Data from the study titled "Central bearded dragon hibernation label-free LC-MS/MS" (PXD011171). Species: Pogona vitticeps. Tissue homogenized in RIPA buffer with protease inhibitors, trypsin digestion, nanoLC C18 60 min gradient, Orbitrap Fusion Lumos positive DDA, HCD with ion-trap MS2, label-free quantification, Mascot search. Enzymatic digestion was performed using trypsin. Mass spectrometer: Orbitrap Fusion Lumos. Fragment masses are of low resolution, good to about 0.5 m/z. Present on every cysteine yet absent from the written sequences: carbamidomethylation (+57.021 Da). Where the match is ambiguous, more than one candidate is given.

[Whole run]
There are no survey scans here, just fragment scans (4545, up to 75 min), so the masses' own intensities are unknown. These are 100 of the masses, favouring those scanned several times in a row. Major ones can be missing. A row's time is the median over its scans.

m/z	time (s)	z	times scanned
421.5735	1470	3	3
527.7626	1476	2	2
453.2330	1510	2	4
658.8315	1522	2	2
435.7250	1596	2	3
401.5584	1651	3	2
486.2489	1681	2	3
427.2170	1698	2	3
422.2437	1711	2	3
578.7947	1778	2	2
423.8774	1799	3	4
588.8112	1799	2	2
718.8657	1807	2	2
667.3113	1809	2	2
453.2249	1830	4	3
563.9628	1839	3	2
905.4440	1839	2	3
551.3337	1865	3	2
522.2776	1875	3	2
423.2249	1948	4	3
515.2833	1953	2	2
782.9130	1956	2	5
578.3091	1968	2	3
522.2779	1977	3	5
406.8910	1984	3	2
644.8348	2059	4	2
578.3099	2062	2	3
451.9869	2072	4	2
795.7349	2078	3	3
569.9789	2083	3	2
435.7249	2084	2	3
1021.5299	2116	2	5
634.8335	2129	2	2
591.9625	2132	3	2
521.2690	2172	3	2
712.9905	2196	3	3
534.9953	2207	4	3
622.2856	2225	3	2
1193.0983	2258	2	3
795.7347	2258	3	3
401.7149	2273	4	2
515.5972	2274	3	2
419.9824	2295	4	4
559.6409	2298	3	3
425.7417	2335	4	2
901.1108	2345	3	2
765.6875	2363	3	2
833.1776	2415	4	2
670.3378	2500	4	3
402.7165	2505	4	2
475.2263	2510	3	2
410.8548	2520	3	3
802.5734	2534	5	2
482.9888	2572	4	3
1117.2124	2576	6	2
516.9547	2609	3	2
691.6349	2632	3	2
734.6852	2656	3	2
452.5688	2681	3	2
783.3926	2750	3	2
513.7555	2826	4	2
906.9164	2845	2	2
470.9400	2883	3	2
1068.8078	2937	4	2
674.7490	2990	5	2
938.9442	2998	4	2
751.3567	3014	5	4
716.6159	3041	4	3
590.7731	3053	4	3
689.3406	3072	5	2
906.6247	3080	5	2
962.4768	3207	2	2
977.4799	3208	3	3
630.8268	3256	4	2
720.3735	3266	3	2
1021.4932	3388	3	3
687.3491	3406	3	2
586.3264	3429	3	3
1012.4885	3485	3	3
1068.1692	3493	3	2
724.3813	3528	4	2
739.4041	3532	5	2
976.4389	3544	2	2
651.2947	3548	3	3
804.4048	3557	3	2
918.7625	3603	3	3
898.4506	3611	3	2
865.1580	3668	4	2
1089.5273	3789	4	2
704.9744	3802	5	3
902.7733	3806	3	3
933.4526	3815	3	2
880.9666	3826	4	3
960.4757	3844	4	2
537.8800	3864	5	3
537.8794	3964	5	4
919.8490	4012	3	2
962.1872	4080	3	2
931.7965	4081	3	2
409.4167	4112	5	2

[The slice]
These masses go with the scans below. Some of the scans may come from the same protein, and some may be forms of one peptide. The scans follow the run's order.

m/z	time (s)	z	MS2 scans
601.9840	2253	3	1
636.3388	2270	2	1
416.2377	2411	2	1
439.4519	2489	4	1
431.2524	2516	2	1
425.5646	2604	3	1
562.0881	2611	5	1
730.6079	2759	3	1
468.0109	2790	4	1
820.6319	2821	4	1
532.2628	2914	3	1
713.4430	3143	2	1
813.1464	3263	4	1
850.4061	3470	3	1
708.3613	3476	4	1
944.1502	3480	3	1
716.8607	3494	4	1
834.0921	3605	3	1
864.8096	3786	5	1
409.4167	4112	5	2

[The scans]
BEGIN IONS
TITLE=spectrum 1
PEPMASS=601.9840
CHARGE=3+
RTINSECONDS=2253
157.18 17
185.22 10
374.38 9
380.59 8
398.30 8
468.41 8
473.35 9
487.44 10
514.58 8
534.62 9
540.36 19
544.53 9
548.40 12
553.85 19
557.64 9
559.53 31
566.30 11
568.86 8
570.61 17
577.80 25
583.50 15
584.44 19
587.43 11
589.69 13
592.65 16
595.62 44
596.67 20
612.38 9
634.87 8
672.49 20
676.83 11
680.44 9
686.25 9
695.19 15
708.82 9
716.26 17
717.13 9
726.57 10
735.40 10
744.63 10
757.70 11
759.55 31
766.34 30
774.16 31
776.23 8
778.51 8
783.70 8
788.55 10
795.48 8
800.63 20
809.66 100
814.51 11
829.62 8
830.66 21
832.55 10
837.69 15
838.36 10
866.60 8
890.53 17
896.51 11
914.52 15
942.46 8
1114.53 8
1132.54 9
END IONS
Candidates:
1. KGETPVNSTMSIGQARK: firm
Fragment annotation:
374.38	y3+
672.49	y6+
759.55	y7+
890.53	y8+
695.19	y13++
809.66	y15++
612.38	b6+
726.57	b7+
914.52	b9+
1132.54	b11+
716.26	b14++
795.48	b8-H2O+
896.51	b9-H2O+
584.44	a6+
559.53	y5+ or y16+++

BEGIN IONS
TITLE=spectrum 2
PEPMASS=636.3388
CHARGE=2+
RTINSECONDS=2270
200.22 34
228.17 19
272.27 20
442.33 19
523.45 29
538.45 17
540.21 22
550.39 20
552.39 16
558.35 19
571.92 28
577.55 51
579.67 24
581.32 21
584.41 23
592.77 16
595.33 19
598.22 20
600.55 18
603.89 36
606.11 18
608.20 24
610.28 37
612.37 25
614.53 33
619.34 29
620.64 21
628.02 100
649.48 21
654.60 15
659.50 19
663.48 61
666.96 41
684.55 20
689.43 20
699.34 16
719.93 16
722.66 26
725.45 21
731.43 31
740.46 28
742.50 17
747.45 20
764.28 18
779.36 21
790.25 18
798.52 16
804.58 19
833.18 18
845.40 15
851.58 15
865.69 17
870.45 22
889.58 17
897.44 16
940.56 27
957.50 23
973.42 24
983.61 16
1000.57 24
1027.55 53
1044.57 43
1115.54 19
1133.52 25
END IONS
Candidates:
1. NLSSEEIARPR: firm
Fragment annotation:
272.27	y2+
612.37	y5+
870.45	y7+
957.50	y8+
1044.57	y9+
228.17	b2+
1000.57	b9+
595.33	y5-NH3+
200.22	a2+

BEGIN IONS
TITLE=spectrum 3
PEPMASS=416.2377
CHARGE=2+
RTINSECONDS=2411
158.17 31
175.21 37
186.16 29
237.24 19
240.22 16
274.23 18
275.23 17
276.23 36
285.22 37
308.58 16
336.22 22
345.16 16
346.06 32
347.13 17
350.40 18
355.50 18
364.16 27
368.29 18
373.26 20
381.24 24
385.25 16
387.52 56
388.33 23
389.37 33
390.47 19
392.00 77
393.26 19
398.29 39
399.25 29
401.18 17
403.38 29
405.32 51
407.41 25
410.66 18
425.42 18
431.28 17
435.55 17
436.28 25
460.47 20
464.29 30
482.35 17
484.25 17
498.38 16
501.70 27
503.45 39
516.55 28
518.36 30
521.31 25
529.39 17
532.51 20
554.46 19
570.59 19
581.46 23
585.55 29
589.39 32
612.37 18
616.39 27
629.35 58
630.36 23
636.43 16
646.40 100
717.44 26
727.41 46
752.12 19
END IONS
Candidates:
1. NAGSLLTR: fair
Fragment annotation:
175.21	y1+
276.23	y2+
389.37	y3+
589.39	y5+
646.40	y6+
717.44	y7+
186.16	b2+
158.17	a2+
407.41	parent-H2O++

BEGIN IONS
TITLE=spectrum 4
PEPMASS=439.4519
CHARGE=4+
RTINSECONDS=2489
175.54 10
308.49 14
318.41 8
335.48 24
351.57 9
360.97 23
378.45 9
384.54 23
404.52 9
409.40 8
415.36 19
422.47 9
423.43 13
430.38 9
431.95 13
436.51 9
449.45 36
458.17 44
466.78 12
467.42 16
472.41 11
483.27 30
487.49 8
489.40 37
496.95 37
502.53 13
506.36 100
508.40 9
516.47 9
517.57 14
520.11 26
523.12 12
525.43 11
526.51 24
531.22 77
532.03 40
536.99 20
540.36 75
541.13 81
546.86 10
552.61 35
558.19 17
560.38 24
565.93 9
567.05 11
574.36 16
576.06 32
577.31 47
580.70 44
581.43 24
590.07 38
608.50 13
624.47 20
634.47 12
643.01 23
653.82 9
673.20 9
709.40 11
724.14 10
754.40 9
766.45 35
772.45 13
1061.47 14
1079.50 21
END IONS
Candidates:
1. FCYHDRLSVAGNCR: firm
Fragment annotation:
449.45	y3+
506.36	y4+
577.31	y5+
574.36	y10++
643.01	y11++
536.99	y13+++
608.50	b4+
496.95	b7++
1079.50	b8+
540.36	b8++
590.07	b9++
653.82	b11++
560.38	y5-NH3+

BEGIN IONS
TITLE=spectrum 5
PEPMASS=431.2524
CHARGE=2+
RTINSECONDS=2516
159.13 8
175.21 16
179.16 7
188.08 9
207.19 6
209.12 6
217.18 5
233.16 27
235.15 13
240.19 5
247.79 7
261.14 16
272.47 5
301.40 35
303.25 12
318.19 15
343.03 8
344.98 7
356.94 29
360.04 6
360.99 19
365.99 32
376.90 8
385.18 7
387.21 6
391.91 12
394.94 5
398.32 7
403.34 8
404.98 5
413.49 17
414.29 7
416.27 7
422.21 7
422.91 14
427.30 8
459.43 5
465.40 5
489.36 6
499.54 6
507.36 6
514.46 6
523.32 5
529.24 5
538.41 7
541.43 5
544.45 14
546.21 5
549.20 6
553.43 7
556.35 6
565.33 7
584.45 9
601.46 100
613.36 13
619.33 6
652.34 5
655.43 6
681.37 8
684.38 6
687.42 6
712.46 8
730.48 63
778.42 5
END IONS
Candidates:
1. MEGLKKR: good
Fragment annotation:
175.21	y1+
303.25	y2+
544.45	y4+
601.46	y5+
301.40	y5++
730.48	y6+
365.99	y6++
261.14	b2+
318.19	b3+
687.42	b6+
584.45	y5-NH3+
712.46	y6-H2O+
356.94	y6-H2O++
233.16	a2+

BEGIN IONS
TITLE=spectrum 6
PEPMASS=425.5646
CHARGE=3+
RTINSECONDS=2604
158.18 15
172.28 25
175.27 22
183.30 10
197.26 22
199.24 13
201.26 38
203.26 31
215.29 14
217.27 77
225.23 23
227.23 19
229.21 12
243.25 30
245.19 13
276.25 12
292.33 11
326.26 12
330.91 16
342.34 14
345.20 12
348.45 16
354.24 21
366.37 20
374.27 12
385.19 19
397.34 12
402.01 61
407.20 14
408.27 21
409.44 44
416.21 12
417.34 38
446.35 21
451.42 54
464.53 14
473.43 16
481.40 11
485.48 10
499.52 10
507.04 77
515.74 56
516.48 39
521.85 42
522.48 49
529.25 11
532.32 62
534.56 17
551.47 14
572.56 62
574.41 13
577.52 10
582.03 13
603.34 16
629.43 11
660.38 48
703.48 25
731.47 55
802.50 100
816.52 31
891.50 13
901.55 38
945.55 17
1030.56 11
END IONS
Candidates:
1. MIEVAAKDIER: firm
Fragment annotation:
175.27	y1+
417.34	y3+
532.32	y4+
660.38	y5+
330.91	y5++
731.47	y6+
366.37	y6++
802.50	y7+
402.01	y7++
901.55	y8+
451.42	y8++
1030.56	y9+
515.74	y9++
572.56	y10++
245.19	b2+
374.27	b3+
473.43	b4+
158.18	y1-NH3+
227.23	b2-H2O+
217.27	a2+

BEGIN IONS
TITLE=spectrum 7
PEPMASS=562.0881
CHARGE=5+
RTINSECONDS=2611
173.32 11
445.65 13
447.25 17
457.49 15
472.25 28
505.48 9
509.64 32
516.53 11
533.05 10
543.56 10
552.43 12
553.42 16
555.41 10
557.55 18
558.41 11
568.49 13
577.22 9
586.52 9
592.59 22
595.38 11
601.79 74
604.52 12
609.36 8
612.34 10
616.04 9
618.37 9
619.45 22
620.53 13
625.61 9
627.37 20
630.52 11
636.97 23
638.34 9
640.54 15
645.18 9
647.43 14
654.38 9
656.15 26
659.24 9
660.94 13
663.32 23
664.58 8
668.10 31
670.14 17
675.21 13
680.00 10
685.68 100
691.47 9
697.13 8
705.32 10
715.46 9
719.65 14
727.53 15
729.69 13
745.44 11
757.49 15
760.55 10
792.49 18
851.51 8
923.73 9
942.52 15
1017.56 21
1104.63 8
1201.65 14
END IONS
Candidates:
1. VSEQTHVKDDNLAPAPSPKEFGVGQR: good
Fragment annotation:
663.32	y6+
792.49	y7+
1017.56	y9+
509.64	y9++
1104.63	y10+
1201.65	y11+
601.79	y11++
636.97	y12++
685.68	y13++
457.49	y13+++
719.65	b13++

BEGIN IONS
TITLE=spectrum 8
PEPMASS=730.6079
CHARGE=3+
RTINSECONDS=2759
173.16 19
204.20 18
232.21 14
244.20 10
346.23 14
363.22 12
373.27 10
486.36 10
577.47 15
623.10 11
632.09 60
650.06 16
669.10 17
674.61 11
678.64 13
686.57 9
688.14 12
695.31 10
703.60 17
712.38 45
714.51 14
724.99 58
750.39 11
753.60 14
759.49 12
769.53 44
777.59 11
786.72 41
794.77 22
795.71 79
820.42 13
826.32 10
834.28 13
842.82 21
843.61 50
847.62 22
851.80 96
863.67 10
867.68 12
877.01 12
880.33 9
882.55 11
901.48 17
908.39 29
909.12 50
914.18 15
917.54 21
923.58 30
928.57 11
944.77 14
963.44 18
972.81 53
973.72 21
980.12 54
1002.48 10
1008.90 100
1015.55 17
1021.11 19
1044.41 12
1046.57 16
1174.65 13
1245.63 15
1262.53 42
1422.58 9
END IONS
Candidates:
1. CANCFDCPCCMHTLSTR: firm
Fragment annotation:
363.22	y3+
577.47	y5+
714.51	y6+
1262.53	y10+
632.09	y10++
1422.58	y11+
769.53	y12++
842.82	y13++
980.12	y15++
1015.55	y16++
232.21	b2+
204.20	a2+
346.23	b3+ or y3-NH3+
724.99	parent-H2O+++

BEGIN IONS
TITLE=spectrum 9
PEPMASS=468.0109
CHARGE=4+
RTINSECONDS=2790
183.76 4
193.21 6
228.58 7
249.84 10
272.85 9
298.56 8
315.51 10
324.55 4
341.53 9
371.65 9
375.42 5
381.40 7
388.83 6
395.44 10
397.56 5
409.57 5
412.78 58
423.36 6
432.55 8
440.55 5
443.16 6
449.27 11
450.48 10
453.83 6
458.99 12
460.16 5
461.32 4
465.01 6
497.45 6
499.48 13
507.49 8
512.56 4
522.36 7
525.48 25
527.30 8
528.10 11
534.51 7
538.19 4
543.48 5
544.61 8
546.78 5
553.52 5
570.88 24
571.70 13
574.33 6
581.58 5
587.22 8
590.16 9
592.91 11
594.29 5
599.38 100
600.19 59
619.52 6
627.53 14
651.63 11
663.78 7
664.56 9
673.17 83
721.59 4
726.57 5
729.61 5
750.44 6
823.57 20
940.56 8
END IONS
Candidates:
1. VQSPIFGSDDPVKKVPR: firm
Fragment annotation:
499.48	y4+
627.53	y5+
726.57	y6+
823.57	y7+
412.78	y7++
527.30	y9++
570.88	y10++
599.38	y11++
673.17	y12++
449.27	y12+++
315.51	b3+
525.48	b5+
395.44	b4-NH3+
507.49	b5-H2O+

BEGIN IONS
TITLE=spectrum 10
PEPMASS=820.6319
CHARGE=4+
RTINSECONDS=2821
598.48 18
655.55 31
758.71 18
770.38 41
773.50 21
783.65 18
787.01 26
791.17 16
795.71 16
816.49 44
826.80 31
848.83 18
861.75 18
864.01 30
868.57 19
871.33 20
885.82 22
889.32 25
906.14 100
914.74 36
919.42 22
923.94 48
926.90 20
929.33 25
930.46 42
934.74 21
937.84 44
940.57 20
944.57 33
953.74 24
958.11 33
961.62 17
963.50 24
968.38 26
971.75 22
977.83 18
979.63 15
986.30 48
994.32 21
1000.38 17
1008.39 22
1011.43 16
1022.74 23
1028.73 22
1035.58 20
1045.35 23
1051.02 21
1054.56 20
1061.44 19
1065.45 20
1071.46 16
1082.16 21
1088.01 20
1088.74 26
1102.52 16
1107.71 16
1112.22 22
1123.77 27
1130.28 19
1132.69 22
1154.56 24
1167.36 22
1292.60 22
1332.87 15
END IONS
Candidates:
1. QSCSQERPQNLVHPNVICDSCDGPVVGAR: good
Fragment annotation:
598.48	y6+
655.55	y7+
770.38	y8+
930.46	y9+
1132.69	y11+
1292.60	y12+
926.90	y17++
937.84	b16++
816.49	parent-H2O++++

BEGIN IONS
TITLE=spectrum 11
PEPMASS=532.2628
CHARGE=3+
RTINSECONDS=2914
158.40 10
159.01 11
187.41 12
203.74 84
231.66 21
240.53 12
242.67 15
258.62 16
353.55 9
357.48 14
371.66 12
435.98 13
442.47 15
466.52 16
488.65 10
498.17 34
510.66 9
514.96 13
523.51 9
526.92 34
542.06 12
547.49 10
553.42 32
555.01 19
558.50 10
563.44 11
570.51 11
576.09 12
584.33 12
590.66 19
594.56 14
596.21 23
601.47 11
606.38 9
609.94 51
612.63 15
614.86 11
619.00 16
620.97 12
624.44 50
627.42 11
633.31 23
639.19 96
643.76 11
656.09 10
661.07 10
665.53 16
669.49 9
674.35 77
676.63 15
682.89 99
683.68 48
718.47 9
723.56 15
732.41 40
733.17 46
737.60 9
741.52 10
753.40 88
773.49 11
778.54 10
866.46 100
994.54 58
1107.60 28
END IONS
Candidates:
1. MVEQLKIEASMCR: firm
Fragment annotation:
553.42	y4+
624.44	y5+
753.40	y6+
866.46	y7+
994.54	y8+
498.17	y8++
1107.60	y9+
682.89	y11++
732.41	y12++
601.47	b5+
606.38	y5-H2O+
584.33	b5-NH3+

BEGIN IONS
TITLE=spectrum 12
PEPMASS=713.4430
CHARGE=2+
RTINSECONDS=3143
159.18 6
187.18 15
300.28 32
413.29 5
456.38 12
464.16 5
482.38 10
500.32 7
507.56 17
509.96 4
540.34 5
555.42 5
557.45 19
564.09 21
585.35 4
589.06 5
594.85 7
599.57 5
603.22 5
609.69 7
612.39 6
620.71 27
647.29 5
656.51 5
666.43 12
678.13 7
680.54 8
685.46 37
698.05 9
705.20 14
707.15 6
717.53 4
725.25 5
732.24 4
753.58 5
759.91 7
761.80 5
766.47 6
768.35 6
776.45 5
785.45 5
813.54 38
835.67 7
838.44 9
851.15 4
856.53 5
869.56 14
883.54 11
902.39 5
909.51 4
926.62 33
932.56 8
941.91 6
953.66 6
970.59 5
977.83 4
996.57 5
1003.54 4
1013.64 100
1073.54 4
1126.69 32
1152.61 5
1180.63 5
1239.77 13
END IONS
Candidates:
1. SVLISLKQTPLAR: firm
Fragment annotation:
456.38	y4+
557.45	y5+
685.46	y6+
813.54	y7+
926.62	y8+
1013.64	y9+
507.56	y9++
1126.69	y10+
564.09	y10++
1239.77	y11+
620.71	y11++
187.18	b2+
300.28	b3+
413.29	b4+
500.32	b5+
869.56	b8+
970.59	b9+
1180.63	b11+
540.34	y5-NH3+
909.51	y8-NH3+
996.57	y9-NH3+
482.38	b5-H2O+
953.66	b9-NH3+
159.18	a2+

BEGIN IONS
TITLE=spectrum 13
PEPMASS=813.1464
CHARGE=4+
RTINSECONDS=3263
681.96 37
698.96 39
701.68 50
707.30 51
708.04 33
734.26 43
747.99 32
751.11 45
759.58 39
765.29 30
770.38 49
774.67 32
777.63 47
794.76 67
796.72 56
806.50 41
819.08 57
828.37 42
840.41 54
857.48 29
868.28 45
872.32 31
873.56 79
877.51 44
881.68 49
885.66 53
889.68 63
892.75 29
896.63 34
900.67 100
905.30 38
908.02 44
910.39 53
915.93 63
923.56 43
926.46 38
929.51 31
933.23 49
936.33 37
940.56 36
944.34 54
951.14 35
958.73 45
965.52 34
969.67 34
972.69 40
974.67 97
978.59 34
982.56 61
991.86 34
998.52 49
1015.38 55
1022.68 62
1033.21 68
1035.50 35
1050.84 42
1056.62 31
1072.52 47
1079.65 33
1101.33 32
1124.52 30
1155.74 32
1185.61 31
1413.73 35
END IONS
Candidates:
1. SVAANAEDKWISFSDQSPENVTPEVTSRGK: good
Fragment annotation:
873.56	y8+
974.67	y9+
1413.73	y13+
915.93	y17++
1033.21	y19++
1072.52	b10+
1185.61	b11+

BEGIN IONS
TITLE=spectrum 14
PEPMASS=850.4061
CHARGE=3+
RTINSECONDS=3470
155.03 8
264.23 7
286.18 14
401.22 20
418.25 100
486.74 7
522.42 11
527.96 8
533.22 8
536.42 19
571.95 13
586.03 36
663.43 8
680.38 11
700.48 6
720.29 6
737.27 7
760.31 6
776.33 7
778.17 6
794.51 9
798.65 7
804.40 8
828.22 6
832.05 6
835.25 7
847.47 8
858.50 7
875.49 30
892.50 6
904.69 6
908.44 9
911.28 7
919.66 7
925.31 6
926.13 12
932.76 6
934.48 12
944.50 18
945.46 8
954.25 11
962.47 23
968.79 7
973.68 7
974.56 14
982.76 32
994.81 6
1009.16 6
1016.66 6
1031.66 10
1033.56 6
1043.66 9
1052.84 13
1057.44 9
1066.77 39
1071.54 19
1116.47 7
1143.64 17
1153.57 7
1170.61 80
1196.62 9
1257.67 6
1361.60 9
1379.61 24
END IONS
Candidates:
1. HGGYKFNAPVVPSSFNFGGPAPGMN: firm
Fragment annotation:
264.23	y2+
418.25	y4+
1379.61	y14+
804.40	b7+
875.49	b8+
486.74	b9++
1071.54	b10+
536.42	b10++
1170.61	b11+
586.03	b11++
925.31	b17++
954.25	b18++
982.76	b19++
1066.77	b21++
1143.64	b23++
401.22	y4-NH3+
1361.60	y14-H2O+
1153.57	b11-NH3+
1057.44	b21-H2O++
944.50	a9+
847.47	y9+ or a8+

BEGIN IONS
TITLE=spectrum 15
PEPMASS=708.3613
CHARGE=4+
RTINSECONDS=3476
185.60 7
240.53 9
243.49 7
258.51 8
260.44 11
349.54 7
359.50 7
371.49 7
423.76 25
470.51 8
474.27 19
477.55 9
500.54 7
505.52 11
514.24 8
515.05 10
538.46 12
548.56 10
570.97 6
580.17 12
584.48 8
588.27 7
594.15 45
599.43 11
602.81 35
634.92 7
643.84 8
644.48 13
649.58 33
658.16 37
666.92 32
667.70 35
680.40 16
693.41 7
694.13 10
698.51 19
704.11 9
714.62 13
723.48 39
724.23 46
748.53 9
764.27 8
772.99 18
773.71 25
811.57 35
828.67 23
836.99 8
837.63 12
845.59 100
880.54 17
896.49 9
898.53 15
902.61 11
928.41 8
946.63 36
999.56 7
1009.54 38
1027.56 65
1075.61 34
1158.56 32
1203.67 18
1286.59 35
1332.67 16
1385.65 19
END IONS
Candidates:
1. SSISHSVLSEMQVIEQETPVTAKSSR: firm
Fragment annotation:
477.55	y4+
548.56	y5+
649.58	y6+
748.53	y7+
845.59	y8+
946.63	y9+
1075.61	y10+
538.46	y10++
1203.67	y11+
1332.67	y12+
666.92	y12++
723.48	y13++
772.99	y14++
836.99	y15++
902.61	y16++
599.43	b6+
698.51	b7+
811.57	b8+
898.53	b9+
1027.56	b10+
514.24	b10++
1158.56	b11+
580.17	b11++
1286.59	b12+
643.84	b12++
1385.65	b13+
693.41	b13++
714.62	y13-H2O++
680.40	b7-H2O+
1009.54	b10-H2O+
999.56	a10+
704.11	parent-H2O++++

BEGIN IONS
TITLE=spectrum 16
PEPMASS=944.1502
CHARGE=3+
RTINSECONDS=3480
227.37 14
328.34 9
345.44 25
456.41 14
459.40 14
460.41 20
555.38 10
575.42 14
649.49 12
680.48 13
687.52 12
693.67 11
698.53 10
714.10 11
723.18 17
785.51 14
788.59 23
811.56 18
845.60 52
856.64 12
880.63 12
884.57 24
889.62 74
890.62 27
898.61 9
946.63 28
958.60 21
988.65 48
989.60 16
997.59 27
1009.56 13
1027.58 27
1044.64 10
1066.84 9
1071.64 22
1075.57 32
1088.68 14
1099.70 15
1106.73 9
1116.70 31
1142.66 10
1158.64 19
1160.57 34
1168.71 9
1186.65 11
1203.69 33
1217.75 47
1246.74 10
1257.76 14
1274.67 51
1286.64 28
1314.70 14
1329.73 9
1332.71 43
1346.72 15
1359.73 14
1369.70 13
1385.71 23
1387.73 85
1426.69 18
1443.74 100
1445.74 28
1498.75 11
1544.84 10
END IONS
The same neutral mass as scan 15, at another charge and at about the same time. Shared peaks include that scan's b13+, b13++, y6+, y8+, y9+, y10+, y11+ and y12+.
Candidates:
1. SSISHSVLSEMQVIEQETPVTAKSSR: firm
Fragment annotation:
649.49	y6+
845.60	y8+
946.63	y9+
1075.57	y10+
1203.69	y11+
1332.71	y12+
1445.74	y13+
1544.84	y14+
1116.70	y20++
1160.57	y21++
698.53	b7+
811.56	b8+
898.61	b9+
1027.58	b10+
1158.64	b11+
1286.64	b12+
1385.71	b13+
693.67	b13++
1498.75	b14+
459.40	y4-H2O+
1186.65	y11-NH3+
1314.70	y12-H2O+
1009.56	b10-H2O+
1168.71	b22-H2O++

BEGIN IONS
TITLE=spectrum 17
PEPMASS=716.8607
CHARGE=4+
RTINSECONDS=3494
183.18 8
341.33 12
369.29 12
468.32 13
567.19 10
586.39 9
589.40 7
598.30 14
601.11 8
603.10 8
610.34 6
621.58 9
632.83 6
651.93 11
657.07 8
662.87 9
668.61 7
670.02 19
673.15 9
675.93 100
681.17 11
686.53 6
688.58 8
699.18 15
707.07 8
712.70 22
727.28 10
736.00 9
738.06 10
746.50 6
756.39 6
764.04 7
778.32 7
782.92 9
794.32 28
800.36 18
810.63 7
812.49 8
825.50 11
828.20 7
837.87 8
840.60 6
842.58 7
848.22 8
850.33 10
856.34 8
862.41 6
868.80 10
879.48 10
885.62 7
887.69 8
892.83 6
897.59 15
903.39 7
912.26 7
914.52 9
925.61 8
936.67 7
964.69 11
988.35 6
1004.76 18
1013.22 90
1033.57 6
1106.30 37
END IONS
Candidates:
1. TGPIVWGEPGTNGQHAFYQLIHQGTR: good
Fragment annotation:
598.30	y5+
736.00	y12++
885.62	y15++
964.69	y17++
1013.22	y18++
675.93	y18+++
1106.30	y20++
738.06	y20+++
369.29	b4+
468.32	b5+
840.60	b8+
341.33	a4+
812.49	a8+
712.70	parent-H2O++++

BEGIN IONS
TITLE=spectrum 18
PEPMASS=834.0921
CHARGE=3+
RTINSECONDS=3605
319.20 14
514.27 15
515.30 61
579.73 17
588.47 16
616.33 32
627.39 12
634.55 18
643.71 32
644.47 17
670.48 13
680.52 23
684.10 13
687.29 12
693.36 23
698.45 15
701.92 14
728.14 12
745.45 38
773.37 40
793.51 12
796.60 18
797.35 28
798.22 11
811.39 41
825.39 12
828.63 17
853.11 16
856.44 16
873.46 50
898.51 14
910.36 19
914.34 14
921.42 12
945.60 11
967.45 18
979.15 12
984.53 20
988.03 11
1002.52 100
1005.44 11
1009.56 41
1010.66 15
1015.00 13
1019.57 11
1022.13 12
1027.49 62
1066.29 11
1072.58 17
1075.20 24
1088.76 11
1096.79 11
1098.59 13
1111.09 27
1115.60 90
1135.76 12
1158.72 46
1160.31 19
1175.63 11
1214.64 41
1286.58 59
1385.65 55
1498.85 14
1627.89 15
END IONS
Relative to scan 15, this peptide measures about 330.16 Da lighter. Shared peaks include that scan's b9+, b10+, b10++, b11++, b12+, b12++, b13+ and b13++. Shifted by that mass: scan 15's y6+ to 319.20 (y3+ here), y8+ to 515.30 (y5+ here), y9+ to 616.33 (y6+ here), y10+ to 745.45 (y7+ here), y11+ to 873.46 (y8+ here).
Candidates:
1. SSISHSVLSEMQVIEQETPVTAK: firm
Fragment annotation:
319.20	y3+
515.30	y5+
616.33	y6+
745.45	y7+
873.46	y8+
1002.52	y9+
1115.60	y10+
1214.64	y11+
698.45	b7+
811.39	b8+
898.51	b9+
1027.49	b10+
514.27	b10++
579.73	b11++
1286.58	b12+
643.71	b12++
1385.65	b13+
693.36	b13++
1498.85	b14+
1627.89	b15+
856.44	y8-NH3+
1009.56	b10-H2O+
984.53	b18-H2O++ or y9-H2O+
1010.66	b10-H2O+ iso1

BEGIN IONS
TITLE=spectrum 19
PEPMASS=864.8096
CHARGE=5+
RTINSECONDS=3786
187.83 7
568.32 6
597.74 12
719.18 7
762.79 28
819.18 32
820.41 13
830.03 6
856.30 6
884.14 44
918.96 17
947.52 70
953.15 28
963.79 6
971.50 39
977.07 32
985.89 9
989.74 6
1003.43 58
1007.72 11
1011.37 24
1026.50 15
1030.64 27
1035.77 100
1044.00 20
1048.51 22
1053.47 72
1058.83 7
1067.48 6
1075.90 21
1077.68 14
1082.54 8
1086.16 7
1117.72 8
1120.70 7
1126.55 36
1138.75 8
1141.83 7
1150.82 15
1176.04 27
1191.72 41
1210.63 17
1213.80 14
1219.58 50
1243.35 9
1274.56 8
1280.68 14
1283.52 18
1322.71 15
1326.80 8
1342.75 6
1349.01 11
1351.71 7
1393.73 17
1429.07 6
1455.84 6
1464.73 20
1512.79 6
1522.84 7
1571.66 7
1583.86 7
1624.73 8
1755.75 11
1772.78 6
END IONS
Candidates: unassigned

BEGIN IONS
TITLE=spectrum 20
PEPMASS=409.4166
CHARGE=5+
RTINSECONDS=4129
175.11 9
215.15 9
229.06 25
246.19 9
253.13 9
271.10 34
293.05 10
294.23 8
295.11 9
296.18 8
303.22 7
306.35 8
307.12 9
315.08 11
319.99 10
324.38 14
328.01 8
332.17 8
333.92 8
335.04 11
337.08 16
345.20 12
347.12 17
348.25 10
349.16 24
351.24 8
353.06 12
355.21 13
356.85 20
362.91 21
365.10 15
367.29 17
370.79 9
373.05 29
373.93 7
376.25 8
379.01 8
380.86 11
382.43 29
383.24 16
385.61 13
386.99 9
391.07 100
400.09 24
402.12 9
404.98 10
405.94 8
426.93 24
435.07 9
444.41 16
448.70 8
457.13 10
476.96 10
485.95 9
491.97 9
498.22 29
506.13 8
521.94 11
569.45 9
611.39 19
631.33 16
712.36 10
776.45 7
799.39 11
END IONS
Candidates: not identified

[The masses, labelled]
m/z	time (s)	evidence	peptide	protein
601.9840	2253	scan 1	KGETPVNSTMSIGQARK	GNG3
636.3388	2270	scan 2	NLSSEEIARPR	SGIP1
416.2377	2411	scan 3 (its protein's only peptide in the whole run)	NAGSLLTR (uncertain)	ATP6V1C1, if the peptide is right (rests on one peptide)
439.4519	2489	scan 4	FCYHDRLSVAGNCR	NDUFS1
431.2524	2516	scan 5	MEGLKKR	SGIP1
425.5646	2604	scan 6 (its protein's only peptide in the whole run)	MIEVAAKDIER	CNDP2 (rests on one peptide)
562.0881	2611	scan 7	VSEQTHVKDDNLAPAPSPKEFGVGQR	SGIP1
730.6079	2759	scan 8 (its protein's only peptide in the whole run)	CANCFDCPCCMHTLSTR	DCTN4 (rests on one peptide)
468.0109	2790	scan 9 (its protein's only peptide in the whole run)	VQSPIFGSDDPVKKVPR	SCRN1 (rests on one peptide)
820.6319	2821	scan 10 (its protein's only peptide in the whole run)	QSCSQERPQNLVHPNVICDSCDGPVVGAR	SQSTM1 (rests on one peptide)
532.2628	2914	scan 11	MVEQLKIEASMCR	GNG3
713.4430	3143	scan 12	SVLISLKQTPLAR	CLTB
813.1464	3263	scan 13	SVAANAEDKWISFSDQSPENVTPEVTSRGK	SGIP1
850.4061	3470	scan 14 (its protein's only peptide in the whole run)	HGGYKFNAPVVPSSFNFGGPAPGMN	IPO7 (rests on one peptide)
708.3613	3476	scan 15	SSISHSVLSEMQVIEQETPVTAKSSR	ARFGAP2
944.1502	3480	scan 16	SSISHSVLSEMQVIEQETPVTAKSSR	ARFGAP2
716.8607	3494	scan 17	TGPIVWGEPGTNGQHAFYQLIHQGTR	GPI
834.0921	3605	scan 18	SSISHSVLSEMQVIEQETPVTAK	ARFGAP2
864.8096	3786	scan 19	unknown	-
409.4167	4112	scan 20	unknown	-

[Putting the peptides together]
- Scans 1 and 11: 2 peptides of Guanine nucleotide-binding protein subunit gamma (GNG3, A0A6J0TZN0). These scans cover residues 2-31 of its 75 residues.
- Scans 2, 5, 7 and 13: 4 peptides of SH3-containing GRB2-like protein 3-interacting protein 1 (SGIP1, A0ABM5G895). These scans cover residues 2-8, 160-170, 294-323 and 359-384 of its 803 residues.
- Scans 15, 16 and 18: 2 peptides of ADP-ribosylation factor GTPase-activating protein 2 (ARFGAP2, A0A6J0U4D5). These scans cover residues 332-357 of its 538 residues.